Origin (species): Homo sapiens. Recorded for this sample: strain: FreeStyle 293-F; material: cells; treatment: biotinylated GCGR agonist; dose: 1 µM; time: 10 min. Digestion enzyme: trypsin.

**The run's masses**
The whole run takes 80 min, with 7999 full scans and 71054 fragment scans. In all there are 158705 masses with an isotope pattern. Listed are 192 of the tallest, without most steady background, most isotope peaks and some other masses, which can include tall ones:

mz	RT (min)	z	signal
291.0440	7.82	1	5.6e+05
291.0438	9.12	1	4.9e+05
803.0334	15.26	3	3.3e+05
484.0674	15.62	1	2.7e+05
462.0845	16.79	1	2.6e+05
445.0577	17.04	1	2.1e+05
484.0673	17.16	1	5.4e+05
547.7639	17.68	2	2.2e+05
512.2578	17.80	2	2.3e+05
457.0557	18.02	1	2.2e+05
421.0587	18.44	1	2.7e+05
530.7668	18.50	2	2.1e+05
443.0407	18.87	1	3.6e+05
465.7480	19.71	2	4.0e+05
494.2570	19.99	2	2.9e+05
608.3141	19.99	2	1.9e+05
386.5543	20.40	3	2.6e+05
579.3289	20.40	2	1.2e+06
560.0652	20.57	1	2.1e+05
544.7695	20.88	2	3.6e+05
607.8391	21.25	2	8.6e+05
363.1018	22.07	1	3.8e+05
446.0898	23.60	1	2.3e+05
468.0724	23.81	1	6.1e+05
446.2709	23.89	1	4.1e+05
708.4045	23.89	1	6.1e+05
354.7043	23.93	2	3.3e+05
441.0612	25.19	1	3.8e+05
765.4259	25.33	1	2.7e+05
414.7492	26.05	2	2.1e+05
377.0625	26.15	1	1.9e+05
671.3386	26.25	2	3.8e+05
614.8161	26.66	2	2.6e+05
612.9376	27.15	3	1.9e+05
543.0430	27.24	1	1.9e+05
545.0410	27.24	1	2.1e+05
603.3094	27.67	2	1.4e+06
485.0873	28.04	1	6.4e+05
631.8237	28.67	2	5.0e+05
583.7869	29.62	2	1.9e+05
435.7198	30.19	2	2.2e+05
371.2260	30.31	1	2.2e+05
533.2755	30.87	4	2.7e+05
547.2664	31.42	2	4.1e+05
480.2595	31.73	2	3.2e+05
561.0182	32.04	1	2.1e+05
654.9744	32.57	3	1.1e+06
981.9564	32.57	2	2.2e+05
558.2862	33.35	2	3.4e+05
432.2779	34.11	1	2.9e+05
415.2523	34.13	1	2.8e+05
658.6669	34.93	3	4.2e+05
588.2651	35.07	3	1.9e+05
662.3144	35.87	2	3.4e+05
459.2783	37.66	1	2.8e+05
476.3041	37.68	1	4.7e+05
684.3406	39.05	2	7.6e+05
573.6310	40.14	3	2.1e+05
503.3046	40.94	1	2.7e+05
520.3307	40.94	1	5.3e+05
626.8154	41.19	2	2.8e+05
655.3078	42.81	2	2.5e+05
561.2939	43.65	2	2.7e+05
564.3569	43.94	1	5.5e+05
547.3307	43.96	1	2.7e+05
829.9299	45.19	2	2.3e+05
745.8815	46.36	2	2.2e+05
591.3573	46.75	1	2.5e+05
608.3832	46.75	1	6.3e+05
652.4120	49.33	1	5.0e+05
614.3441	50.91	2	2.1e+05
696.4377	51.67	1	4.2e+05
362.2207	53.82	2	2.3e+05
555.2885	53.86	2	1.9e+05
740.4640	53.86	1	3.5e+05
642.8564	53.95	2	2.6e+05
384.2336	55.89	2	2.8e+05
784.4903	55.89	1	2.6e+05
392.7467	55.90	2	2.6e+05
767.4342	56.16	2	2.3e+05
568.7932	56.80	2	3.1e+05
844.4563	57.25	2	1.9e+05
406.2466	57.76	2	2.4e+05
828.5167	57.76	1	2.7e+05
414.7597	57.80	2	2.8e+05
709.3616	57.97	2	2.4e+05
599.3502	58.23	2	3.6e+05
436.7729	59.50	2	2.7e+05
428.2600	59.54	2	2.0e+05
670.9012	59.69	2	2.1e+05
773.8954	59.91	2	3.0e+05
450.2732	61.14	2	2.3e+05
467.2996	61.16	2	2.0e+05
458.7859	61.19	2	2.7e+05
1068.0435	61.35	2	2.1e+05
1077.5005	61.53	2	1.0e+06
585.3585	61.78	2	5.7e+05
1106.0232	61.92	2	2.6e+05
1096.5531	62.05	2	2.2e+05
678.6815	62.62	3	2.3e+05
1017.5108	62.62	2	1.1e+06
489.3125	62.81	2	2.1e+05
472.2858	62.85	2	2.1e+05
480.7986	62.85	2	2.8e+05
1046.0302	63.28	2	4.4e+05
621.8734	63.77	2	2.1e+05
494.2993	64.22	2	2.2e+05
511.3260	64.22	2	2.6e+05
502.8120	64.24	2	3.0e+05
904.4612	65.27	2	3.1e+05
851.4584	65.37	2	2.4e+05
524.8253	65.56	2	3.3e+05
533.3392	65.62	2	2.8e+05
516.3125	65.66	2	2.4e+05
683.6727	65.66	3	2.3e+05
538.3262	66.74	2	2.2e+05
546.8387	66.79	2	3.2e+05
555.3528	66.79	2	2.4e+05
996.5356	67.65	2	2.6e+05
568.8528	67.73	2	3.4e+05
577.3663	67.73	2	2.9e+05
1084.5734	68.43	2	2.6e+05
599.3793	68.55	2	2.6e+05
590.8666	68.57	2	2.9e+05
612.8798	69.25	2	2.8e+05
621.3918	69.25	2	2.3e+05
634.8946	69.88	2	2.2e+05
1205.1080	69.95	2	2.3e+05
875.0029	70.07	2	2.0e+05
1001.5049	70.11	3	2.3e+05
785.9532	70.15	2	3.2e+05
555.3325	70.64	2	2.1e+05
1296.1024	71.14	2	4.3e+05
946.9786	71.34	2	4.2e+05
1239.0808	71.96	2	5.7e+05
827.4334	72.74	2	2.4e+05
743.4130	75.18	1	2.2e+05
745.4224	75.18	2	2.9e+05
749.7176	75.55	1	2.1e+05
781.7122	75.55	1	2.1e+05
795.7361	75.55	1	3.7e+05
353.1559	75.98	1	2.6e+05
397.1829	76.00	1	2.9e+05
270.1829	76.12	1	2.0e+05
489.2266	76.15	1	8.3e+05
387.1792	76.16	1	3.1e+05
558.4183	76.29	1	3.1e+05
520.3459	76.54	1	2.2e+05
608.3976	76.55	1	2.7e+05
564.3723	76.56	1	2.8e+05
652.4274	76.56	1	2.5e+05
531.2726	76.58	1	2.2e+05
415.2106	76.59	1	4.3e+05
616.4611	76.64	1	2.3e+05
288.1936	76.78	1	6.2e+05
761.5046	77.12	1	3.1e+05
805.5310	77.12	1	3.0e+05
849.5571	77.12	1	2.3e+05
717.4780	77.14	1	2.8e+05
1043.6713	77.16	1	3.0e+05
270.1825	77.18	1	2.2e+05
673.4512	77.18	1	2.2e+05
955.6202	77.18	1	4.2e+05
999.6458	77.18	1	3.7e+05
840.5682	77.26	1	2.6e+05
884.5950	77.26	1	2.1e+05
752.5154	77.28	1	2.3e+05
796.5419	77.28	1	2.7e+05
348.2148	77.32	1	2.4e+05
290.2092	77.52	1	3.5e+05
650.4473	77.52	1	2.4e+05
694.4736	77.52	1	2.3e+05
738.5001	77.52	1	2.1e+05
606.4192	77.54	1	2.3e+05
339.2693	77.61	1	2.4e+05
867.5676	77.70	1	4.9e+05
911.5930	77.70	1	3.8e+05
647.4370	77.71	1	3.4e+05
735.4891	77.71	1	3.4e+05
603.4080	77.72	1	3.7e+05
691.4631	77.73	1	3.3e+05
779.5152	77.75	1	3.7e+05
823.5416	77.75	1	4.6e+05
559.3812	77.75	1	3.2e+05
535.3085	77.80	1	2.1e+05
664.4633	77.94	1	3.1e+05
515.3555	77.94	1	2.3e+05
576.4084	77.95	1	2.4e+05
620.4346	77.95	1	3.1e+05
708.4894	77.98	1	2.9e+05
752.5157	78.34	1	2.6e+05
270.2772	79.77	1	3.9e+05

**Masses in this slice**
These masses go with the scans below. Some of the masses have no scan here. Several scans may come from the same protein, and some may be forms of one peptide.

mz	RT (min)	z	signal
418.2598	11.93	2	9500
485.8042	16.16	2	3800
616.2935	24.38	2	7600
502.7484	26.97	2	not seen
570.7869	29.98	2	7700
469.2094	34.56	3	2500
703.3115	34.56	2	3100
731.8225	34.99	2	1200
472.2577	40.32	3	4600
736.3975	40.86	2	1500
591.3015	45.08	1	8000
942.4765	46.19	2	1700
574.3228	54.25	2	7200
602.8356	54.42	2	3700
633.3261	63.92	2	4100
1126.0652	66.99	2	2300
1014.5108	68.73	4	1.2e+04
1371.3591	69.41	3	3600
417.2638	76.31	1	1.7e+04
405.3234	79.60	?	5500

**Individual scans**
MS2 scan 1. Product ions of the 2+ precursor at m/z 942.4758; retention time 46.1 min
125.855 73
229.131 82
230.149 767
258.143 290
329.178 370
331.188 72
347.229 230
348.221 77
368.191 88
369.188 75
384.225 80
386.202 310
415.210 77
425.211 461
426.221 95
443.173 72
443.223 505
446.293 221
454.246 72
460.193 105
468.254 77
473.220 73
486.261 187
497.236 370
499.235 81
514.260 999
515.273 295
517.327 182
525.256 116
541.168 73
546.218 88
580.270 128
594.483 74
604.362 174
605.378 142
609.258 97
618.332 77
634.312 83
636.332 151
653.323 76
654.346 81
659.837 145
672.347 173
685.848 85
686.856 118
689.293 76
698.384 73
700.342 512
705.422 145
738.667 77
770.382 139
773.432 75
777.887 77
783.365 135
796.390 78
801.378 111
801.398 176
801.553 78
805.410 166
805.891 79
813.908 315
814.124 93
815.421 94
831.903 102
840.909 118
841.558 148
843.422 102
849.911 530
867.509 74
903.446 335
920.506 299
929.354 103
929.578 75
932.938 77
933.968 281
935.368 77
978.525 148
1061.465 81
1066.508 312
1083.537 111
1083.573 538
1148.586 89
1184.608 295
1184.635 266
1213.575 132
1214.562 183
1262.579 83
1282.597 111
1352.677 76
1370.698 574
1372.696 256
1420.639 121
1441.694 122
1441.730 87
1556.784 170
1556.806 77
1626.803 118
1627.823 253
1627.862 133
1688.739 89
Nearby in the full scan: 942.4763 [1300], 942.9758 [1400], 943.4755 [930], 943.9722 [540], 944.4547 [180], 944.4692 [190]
Assignment: (cam)-TVAGGAWTYNTTSAVTVK [0.60]; alternatively other [0.40]
Fragment ions:
514.260 b6
230.149 a2
1370.698 y12
1083.573 y10
700.342 b7
443.223 b5
425.211 b5-H2O
329.178 b3
813.908 y16++
386.202 b4
920.506 y9
1184.608 y11
258.143 b2
933.968 precursor-NH3++
347.229 y3
446.293 y4
486.261 a6
517.327 y5
801.398 b8
604.362 y6
672.347 a7
805.410 y16-NH3++
705.422 y7
783.365 b8-H2O
1420.639 b14-H2O
1626.803 y16
368.191 b4-H2O
1441.730 y13
685.848 y12++
1262.579 b12-H2O
1061.465 b10-NH3
1352.677 y12-H2O

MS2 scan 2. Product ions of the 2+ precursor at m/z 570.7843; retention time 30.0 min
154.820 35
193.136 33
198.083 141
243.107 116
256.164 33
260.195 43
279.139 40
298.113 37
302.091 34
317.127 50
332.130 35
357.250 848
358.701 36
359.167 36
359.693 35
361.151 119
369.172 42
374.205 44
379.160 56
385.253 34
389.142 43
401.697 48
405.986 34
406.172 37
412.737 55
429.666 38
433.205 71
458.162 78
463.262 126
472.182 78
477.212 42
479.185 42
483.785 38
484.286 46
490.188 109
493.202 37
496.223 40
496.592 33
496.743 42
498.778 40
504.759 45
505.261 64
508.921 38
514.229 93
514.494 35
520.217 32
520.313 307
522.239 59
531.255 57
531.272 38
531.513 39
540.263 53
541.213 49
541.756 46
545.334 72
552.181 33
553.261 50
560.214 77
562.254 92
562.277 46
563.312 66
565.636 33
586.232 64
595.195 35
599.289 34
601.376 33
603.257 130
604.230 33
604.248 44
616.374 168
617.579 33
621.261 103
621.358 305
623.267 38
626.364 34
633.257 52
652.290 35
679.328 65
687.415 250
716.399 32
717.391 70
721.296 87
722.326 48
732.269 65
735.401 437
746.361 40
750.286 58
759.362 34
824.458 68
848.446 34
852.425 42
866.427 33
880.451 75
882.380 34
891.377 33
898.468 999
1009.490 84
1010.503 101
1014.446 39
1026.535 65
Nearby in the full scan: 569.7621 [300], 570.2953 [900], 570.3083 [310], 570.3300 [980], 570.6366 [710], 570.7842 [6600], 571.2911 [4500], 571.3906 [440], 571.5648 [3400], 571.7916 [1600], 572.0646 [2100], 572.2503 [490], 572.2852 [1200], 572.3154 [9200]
Assignment: (cam)-GQYNTYPIK [0.85]; alternatively other [0.15]
Fragment ions:
898.468 y7
357.250 y3
735.401 y6
520.313 y4
621.358 y5
603.257 b5-H2O
361.151 internal-YNT-H2O
243.107 b2
621.261 b5
1009.490 y8-NH3
880.451 y7-H2O
717.391 y6-H2O
1026.535 y8
505.261 y8-NH3++
379.160 internal-YNT
562.277 precursor-NH3++
504.759 y8-H2O++
374.205 internal-YPI
260.195 y2
389.142 b3-NH3
406.172 b3
359.693 y6-NH3++
604.230 b5-NH3
520.217 b4

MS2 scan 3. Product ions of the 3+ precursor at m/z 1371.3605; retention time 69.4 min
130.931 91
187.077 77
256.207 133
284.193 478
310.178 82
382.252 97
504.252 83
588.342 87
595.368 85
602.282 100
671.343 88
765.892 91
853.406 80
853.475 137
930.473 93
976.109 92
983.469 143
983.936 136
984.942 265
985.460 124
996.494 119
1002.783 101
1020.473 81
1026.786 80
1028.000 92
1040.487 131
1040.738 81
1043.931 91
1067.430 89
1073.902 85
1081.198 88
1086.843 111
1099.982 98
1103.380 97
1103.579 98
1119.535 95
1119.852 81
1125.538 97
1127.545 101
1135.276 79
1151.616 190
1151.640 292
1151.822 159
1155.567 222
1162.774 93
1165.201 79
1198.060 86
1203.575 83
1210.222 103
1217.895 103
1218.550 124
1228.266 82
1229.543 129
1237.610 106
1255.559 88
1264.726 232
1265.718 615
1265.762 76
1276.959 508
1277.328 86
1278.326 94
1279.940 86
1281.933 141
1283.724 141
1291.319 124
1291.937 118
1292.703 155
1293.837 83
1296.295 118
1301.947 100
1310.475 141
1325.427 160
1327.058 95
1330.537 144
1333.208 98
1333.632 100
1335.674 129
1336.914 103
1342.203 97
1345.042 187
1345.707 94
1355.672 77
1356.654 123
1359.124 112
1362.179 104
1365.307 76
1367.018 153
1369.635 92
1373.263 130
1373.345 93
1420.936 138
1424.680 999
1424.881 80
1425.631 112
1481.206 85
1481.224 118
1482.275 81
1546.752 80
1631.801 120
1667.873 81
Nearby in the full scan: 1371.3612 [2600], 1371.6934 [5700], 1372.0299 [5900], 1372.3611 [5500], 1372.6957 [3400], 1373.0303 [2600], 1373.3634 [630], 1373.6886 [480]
Assignment: (cam)-IIPTLEEGLQLPSPTATSQLPLESDAVEC(cam)LNYQHYK [0.35]; alternatively other [0.65]
Fragment ions:
1424.680 y11
284.193 b2
1151.640 b10
1264.726 b11
983.469 y16++
853.475 b7
256.207 a2
1481.224 y26++
1125.538 y8
1198.060 y20++
310.178 y2

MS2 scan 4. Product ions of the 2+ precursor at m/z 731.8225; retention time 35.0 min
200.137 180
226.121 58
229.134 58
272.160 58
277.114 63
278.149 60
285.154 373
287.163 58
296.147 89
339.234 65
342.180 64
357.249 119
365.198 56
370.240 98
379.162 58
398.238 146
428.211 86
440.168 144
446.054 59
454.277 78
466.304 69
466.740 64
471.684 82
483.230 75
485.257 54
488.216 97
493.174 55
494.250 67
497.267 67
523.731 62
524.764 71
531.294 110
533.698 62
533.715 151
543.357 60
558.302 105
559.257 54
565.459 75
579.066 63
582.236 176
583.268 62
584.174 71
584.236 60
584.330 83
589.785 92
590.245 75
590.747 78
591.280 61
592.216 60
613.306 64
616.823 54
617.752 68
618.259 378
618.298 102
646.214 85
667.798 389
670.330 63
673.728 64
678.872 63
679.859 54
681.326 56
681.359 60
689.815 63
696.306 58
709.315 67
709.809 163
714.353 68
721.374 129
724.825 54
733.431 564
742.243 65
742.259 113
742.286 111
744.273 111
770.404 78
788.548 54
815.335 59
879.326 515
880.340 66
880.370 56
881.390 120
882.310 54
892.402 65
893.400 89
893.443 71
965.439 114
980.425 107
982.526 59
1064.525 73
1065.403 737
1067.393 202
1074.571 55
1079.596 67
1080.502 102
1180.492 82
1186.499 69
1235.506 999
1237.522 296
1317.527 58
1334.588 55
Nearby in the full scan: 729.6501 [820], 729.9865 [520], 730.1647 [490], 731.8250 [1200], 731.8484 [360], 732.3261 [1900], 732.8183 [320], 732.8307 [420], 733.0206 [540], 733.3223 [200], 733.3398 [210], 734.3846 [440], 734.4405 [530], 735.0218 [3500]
Assignment: (cam)-AVGIWHC(cam)GSC(cam)MK [0.90]
Fragment ions:
1235.506 y10
1065.403 y8
879.326 y7
667.798 y11++
618.259 y10++
285.154 b3
200.137 a2
582.236 y5
398.238 b4
440.168 y7++
721.374 b6
742.259 y6
494.250 internal-GIWH
584.236 b10-H2O++
278.149 y2
1334.588 y11

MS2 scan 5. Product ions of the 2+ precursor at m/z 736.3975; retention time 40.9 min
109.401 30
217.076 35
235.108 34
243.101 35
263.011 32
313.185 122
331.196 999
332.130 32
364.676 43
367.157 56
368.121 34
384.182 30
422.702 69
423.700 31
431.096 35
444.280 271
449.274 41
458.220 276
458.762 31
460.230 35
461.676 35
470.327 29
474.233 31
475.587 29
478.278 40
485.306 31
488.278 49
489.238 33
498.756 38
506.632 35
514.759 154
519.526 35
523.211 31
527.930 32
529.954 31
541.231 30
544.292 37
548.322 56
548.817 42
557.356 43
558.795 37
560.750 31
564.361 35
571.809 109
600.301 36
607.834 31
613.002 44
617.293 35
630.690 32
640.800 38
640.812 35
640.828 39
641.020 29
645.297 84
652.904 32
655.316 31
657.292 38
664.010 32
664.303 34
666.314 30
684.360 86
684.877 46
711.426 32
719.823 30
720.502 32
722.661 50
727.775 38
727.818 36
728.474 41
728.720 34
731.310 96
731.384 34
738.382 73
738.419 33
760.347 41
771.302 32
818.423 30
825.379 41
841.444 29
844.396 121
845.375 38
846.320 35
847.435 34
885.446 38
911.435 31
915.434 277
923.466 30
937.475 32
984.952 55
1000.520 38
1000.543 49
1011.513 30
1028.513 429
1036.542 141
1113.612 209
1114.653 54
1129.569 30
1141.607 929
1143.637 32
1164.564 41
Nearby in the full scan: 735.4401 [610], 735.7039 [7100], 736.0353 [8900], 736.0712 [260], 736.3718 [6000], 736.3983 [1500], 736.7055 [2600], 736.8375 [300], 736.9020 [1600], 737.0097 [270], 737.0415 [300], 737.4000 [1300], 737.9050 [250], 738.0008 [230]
Assignment: unknown

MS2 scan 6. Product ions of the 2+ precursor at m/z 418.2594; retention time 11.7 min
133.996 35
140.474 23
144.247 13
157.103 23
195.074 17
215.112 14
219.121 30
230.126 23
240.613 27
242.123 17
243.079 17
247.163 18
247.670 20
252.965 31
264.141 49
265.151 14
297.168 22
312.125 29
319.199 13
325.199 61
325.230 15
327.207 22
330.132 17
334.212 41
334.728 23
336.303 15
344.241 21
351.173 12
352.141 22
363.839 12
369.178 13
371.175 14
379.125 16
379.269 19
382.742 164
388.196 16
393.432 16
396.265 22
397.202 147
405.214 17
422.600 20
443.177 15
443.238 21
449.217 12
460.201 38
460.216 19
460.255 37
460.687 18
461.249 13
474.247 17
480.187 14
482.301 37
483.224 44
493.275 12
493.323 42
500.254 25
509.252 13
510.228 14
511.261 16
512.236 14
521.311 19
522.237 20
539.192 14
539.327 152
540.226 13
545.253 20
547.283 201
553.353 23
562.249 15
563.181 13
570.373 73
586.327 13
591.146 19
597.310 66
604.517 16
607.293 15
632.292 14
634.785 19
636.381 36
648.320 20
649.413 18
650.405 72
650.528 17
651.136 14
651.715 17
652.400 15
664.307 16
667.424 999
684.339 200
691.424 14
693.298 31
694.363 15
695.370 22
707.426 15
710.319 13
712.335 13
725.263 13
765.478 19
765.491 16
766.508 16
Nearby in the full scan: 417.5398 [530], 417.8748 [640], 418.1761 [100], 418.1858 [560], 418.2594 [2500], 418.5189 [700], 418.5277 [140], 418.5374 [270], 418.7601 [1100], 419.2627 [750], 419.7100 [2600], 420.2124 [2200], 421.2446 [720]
Assignment: none found

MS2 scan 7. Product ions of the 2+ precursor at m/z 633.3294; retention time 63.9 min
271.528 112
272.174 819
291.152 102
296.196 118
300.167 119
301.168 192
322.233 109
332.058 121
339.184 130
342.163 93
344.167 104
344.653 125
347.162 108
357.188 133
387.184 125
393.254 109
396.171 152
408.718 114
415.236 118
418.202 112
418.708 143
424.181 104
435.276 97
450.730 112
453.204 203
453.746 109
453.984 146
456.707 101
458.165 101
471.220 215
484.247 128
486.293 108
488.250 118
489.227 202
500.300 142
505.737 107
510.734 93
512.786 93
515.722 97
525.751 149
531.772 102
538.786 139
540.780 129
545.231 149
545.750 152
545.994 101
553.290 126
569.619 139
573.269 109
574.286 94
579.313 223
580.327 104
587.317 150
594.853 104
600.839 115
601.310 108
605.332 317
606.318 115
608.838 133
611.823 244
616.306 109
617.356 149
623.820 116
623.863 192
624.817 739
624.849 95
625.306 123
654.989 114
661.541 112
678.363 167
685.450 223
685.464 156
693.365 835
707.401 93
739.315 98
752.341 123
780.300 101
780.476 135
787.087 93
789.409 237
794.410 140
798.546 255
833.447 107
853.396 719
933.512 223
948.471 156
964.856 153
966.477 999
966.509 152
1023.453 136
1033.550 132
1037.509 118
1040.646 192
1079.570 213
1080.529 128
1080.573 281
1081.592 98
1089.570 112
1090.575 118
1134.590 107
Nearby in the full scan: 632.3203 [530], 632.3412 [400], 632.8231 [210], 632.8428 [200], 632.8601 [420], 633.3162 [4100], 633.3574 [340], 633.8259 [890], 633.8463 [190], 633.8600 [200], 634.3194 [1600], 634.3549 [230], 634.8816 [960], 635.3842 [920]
Assignment: WLLC(cam)NGSLFR [0.99]
Fragment ions:
966.477 y8
693.365 y6
272.174 a2
624.817 precursor-NH3++
853.396 y7
1080.573 y9 isotope
1079.570 y9
948.471 y8-H2O
300.167 b2
418.202 y7-H2O++
531.772 y9-NH3++
435.276 y3

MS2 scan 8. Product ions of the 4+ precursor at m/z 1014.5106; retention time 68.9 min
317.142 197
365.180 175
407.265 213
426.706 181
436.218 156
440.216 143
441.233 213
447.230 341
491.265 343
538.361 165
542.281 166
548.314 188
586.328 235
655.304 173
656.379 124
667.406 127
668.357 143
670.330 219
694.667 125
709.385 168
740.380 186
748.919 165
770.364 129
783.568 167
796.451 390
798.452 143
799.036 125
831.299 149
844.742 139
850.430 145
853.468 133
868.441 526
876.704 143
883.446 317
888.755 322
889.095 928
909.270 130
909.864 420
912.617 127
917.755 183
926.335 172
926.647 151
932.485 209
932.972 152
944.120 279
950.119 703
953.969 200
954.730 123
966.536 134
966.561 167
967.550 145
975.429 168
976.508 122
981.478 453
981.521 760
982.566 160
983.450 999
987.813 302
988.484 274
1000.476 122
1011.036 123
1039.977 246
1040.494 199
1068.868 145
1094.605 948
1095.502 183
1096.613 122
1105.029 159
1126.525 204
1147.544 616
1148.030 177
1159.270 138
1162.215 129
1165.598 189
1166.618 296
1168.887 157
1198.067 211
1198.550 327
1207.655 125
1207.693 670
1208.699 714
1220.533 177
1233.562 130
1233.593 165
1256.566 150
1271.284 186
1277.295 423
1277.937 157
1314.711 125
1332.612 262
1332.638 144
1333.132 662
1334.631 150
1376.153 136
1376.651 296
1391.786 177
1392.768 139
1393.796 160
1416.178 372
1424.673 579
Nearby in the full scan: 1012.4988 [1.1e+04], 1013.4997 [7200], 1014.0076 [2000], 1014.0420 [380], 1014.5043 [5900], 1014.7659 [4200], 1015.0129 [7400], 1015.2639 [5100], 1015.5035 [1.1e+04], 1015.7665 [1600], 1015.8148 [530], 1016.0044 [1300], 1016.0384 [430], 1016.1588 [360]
Assignment: IIPTLEEGLQLPSPTATSQLPLESDAVEC(cam)LNYQHYK [0.99]
Fragment ions:
983.450 y16++
1094.605 b10
889.095 y23+++ isotope
1208.699 b11 isotope
950.119 y25+++
1207.693 b11
1147.544 y19++
1424.673 y11
796.451 b7
1416.178 y25-NH3++
447.230 y3
888.755 y23+++
987.813 y26+++
1376.651 y24++ isotope
1039.977 y17++
407.265 b4-H2O
441.233 internal-PTLE
1198.067 y20++
917.755 y24+++
1095.502 y18-NH3++
426.706 y6++
1391.786 b13
966.561 b9
538.361 b5
1233.593 y21++
1332.638 y23++
1376.153 y24++
853.468 b8
770.364 y12++
667.406 b6
799.036 y20+++

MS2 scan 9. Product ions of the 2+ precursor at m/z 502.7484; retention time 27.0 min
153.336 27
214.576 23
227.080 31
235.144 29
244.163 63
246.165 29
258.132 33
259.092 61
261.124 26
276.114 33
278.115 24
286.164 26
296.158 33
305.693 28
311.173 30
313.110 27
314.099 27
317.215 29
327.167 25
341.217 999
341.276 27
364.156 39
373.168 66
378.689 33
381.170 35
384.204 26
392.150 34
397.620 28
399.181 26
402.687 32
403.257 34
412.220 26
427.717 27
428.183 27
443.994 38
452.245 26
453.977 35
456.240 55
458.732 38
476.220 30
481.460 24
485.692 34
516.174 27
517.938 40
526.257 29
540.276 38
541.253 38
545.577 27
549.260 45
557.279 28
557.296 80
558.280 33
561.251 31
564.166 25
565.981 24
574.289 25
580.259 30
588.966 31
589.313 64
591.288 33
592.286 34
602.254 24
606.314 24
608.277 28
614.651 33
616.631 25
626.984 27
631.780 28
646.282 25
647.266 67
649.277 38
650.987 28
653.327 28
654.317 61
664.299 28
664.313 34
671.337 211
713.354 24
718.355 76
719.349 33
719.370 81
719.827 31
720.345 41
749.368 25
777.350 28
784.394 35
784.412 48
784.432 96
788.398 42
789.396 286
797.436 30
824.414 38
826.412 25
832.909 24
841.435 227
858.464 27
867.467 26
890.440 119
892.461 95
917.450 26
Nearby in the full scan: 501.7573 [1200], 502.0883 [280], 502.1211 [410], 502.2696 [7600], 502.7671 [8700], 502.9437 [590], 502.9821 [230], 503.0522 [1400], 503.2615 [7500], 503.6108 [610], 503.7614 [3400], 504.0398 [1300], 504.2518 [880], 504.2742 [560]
Assignment: YGINTDPPK [0.90]
Fragment ions:
341.217 y3
841.435 y8
671.337 y6
557.296 y5
647.266 b6-NH3
244.163 y2
654.317 y6-NH3
456.240 y4
784.412 y7
549.260 b5
540.276 y5-NH3
824.414 y8-NH3
664.299 b6
653.327 y6-H2O
384.204 y7-NH3++
412.220 y8-H2O++
646.282 b6-H2O
327.167 y6-H2O++

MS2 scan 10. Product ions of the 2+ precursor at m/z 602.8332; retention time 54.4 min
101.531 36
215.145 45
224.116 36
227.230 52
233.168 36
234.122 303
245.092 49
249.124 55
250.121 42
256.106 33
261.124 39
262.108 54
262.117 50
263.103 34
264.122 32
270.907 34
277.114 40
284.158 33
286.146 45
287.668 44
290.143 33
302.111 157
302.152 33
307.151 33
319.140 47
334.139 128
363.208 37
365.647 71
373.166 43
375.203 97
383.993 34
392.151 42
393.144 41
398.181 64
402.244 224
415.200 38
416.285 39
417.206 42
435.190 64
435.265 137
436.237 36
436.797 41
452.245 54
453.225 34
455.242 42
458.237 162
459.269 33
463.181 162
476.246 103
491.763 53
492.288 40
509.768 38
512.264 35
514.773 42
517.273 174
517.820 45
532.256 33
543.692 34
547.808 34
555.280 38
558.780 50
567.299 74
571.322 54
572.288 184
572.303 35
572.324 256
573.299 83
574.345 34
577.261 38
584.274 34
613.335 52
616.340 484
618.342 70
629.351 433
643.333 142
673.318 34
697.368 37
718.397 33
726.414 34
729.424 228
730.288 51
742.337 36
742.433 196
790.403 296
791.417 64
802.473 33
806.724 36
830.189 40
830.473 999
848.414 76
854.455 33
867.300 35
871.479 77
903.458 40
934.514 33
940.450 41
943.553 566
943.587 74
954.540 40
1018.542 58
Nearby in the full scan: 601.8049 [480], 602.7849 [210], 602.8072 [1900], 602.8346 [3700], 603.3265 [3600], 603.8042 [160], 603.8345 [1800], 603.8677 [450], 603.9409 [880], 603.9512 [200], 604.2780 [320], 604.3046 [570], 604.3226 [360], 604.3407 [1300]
Assignment: (cam)-GFITIVDVQR [0.70]; alternatively other [0.30]
Fragment ions:
830.473 y7
943.553 y8
616.340 y5
234.122 a2
729.424 y6
402.244 y3
517.273 y4
458.237 b4-H2O
476.246 b4
375.203 b3
571.322 b5-H2O
262.117 b2
286.146 y2-NH3

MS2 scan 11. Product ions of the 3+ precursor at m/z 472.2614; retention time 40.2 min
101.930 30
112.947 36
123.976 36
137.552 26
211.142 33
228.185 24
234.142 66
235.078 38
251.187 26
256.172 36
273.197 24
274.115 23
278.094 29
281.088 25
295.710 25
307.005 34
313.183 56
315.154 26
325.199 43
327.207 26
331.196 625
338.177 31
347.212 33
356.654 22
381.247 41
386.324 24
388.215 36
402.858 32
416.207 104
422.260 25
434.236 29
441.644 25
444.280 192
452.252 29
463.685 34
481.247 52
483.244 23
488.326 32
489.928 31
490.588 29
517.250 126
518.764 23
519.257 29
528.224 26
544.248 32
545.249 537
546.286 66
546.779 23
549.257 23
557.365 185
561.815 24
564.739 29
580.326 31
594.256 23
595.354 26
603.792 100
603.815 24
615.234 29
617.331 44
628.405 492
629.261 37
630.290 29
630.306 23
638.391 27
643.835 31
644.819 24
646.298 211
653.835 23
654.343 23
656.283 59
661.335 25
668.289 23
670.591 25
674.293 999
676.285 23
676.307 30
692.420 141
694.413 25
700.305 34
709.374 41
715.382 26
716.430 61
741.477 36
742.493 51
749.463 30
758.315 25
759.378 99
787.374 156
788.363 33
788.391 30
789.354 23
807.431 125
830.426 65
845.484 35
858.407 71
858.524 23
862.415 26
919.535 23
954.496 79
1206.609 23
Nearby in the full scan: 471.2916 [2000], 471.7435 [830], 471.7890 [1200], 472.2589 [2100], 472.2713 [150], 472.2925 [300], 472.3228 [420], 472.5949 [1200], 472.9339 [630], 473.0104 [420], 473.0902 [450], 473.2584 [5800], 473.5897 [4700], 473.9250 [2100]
Assignment: RVC(cam)EEIAIIPSK [0.99]
Fragment ions:
674.293 b5
331.196 y3
545.249 b4
628.405 y6
646.298 a5
444.280 y4
557.365 y5
787.374 b6
517.250 a4
416.207 b3
759.378 a6
858.407 b7
234.142 y2
656.283 b5-H2O
313.183 y3-H2O
741.477 y7
256.172 b2
388.215 a3
211.142 internal-IP
528.224 b4-NH3
228.185 a2

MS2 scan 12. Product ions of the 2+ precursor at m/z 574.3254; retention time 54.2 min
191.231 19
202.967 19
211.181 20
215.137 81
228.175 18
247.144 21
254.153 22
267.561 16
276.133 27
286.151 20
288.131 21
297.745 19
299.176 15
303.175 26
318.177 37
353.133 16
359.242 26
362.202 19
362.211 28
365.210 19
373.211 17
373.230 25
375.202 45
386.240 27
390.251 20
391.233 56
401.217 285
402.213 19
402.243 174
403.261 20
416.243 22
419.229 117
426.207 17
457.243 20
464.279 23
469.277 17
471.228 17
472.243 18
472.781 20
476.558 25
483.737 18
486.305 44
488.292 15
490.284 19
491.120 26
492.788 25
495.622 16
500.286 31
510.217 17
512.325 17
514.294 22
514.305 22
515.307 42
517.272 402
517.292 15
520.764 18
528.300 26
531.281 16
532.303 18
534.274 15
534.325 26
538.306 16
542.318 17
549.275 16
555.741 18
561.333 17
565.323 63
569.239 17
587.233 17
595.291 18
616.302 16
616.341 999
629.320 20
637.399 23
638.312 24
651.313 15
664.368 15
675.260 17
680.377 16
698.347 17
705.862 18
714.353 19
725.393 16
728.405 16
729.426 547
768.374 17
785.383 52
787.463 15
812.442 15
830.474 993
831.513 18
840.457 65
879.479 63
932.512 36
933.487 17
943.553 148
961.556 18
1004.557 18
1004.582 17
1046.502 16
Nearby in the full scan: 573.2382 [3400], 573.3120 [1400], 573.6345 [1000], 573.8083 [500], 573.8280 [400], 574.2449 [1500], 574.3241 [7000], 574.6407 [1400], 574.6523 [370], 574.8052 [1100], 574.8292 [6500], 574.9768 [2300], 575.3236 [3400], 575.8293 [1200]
Assignment: GFITIVDVQR [0.99]
Fragment ions:
616.341 y5
830.474 y7
729.426 y6
517.272 y4
401.217 b4-H2O
402.243 y3
943.553 y8
419.229 b4
215.137 internal-IT
565.323 precursor-H2O++
391.233 a4
318.177 b3
303.175 y2
514.305 b5-H2O
286.151 y2-NH3
365.210 y6++
532.303 b5
728.405 b7-H2O

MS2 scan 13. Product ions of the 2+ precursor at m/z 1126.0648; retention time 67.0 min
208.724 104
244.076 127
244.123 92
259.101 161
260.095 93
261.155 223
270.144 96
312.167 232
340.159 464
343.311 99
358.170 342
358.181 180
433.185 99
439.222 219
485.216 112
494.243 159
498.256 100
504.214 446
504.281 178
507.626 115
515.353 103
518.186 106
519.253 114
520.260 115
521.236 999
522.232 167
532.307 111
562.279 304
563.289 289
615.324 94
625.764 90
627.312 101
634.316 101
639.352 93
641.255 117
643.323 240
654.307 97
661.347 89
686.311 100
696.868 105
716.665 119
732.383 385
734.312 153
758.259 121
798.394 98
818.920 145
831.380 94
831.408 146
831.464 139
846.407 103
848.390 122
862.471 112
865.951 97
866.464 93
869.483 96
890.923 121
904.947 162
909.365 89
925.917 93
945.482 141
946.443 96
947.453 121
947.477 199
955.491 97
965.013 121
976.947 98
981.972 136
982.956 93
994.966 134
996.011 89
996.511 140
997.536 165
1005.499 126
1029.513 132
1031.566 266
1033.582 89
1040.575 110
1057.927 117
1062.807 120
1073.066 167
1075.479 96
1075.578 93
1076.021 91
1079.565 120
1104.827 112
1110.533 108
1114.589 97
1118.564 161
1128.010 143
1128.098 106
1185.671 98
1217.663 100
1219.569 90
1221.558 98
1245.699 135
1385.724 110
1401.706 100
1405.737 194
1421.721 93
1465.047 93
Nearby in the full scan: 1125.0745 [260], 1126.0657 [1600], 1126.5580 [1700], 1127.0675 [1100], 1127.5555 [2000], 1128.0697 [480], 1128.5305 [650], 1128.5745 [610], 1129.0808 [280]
Assignment: (cam)-GGSVYPDIC(cam)TISLVAVSDVNK [0.75]; alternatively other [0.25]
Fragment ions:
521.236 b5
340.159 b4-H2O
732.383 y7
358.170 b4
562.279 y5
1031.566 y10
261.155 y2
947.477 y17++
1405.737 y13
259.101 b3
831.464 y8
1245.699 y12
846.407 b8
865.951 y16++
661.347 y6

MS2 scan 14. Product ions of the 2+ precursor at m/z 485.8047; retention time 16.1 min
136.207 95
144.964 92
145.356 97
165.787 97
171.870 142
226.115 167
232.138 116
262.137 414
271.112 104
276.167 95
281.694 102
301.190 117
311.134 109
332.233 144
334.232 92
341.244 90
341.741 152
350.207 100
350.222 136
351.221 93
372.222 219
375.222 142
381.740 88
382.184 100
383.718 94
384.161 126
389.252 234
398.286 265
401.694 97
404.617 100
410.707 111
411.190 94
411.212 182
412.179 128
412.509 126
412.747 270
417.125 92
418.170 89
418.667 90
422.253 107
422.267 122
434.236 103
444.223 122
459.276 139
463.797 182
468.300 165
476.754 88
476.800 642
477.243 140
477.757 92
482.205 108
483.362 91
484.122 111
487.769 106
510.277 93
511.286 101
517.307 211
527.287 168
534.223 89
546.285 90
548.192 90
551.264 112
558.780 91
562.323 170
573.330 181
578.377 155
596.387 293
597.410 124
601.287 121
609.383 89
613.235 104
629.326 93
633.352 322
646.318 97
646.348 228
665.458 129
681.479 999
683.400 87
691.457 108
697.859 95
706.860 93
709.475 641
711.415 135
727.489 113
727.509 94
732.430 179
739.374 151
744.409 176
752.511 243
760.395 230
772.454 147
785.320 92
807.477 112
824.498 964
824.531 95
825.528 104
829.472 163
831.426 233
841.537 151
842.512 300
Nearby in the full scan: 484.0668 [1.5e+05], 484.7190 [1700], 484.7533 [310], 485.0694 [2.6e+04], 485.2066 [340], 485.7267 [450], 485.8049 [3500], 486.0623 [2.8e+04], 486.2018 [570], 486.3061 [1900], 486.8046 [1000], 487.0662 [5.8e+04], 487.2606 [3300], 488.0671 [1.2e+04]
Assignment: IRKPTLDK [0.75]; alternatively other [0.25]
Fragment ions:
681.479 a6
824.498 b7
476.800 precursor-H2O++
709.475 b6
262.137 y2
596.387 b5
412.747 b7++
398.286 b3
573.330 y5
578.377 b5-H2O
375.222 y3
807.477 b7-NH3
691.457 b6-H2O
683.400 y6-H2O

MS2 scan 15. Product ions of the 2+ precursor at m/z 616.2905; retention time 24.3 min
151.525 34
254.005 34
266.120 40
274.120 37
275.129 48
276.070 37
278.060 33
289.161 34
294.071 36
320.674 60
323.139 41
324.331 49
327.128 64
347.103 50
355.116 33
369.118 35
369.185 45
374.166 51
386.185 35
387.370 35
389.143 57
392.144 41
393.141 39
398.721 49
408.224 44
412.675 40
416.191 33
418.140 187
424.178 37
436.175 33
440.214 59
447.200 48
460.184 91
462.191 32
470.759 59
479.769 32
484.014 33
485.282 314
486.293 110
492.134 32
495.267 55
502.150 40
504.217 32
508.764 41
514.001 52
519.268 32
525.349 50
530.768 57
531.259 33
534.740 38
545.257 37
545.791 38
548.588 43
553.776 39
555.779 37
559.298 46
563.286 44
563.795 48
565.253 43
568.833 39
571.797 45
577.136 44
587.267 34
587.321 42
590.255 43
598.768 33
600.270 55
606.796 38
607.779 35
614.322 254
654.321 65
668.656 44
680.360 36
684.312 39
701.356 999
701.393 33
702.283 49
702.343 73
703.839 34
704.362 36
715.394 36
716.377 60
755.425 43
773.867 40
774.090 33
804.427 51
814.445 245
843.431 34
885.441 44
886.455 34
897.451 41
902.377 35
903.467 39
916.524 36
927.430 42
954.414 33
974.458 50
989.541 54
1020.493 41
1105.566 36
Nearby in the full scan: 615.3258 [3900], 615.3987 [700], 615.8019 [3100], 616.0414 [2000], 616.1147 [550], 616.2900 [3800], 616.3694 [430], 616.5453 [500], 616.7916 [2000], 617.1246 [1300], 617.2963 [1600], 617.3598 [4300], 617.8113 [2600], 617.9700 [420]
Assignment: AADC(cam)ISEPVNR [0.99]
Fragment ions:
701.356 y6
485.282 y4
614.322 y5
814.445 y7
418.140 b4
460.184 internal-ADC(cam)I
440.214 internal-EPVN
347.103 internal-ADC(cam)
974.458 y8
398.721 y7-H2O++
545.257 y9++
607.779 precursor-NH3++
289.161 y2

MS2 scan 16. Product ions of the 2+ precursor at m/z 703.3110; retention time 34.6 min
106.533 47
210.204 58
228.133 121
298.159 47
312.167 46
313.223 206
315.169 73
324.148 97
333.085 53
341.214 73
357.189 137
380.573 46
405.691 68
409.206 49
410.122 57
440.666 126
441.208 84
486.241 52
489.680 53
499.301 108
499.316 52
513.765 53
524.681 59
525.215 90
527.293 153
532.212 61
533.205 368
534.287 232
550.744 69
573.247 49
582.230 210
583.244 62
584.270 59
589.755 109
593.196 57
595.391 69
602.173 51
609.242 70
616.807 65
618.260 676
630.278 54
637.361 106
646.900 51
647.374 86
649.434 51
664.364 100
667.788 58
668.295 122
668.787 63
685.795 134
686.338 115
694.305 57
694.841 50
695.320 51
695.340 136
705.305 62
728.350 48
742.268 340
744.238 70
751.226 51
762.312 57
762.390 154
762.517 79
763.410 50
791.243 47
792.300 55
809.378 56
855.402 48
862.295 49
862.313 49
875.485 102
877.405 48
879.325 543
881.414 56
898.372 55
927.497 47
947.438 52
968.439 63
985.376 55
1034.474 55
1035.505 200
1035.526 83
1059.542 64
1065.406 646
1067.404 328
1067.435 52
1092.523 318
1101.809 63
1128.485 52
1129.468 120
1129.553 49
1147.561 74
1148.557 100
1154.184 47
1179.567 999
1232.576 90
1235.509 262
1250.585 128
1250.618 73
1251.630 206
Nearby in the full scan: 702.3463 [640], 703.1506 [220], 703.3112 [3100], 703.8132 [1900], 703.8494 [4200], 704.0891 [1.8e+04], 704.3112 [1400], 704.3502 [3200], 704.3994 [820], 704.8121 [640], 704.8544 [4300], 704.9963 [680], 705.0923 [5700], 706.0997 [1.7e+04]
Against scan 4, this peptide measures about 57.02 Da lighter. Shared peaks include scan 4's y5, y6, y7, y8, y10, y10++ and y11++. Moved by the same mass: that scan's b3 to 228.133, b4 to 341.214, b6 to 664.364.
Assignment: AVGIWHC(cam)GSC(cam)MK [0.99]
Fragment ions:
618.260 y10++
1065.406 y8
879.325 y7
533.205 y8++
742.268 y6
1235.509 y10
582.230 y5
313.223 a4
527.293 b5
357.189 internal-GIW
228.133 b3
589.755 y9++
499.301 a5
664.364 b6
525.215 y4
441.208 b8++
341.214 b4
609.242 y10-H2O++
968.439 b9
667.788 y11++
694.305 precursor-H2O++
881.414 b8
1128.485 b10
862.295 y7-NH3

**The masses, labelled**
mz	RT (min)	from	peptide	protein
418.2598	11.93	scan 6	unknown	-
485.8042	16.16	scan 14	IRKPTLDK (uncertain)	HSD17B12, if the peptide is right
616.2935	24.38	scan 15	AADC(cam)ISEPVNR	GPD2
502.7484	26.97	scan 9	YGINTDPPK	SF3B6
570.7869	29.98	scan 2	(cam)-GQYNTYPIK	SEC61A1
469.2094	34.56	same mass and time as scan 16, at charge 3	AVGIWHC(cam)GSC(cam)MK	RPL37A
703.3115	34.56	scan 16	AVGIWHC(cam)GSC(cam)MK	RPL37A
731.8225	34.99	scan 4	(cam)-AVGIWHC(cam)GSC(cam)MK	RPL37A
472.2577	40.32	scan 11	RVC(cam)EEIAIIPSK	RPS17
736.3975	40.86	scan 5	unknown	-
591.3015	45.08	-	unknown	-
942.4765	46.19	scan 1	(cam)-TVAGGAWTYNTTSAVTVK (uncertain)	RPL37A, if the peptide is right
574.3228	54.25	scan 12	GFITIVDVQR	GPD2
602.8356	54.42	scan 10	(cam)-GFITIVDVQR (uncertain)	GPD2, if the peptide is right
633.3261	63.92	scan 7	WLLC(cam)NGSLFR	TMEM161A
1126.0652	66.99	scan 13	(cam)-GGSVYPDIC(cam)TISLVAVSDVNK (uncertain)	PRMT3, if the peptide is right
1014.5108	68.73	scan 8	IIPTLEEGLQLPSPTATSQLPLESDAVEC(cam)LNYQHYK	HNRNPK
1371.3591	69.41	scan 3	(cam)-IIPTLEEGLQLPSPTATSQLPLESDAVEC(cam)LNYQHYK (only a guess)	HNRNPK, if the peptide is right
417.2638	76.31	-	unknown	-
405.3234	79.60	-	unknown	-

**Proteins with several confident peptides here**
- Scans 12 and 15: 2 peptides of Glycerol-3-phosphate dehydrogenase, mitochondrial (GPD2, P43304). These scans cover residues 42-52 and 641-650 of its 727 residues. Scan 10 may belong here too.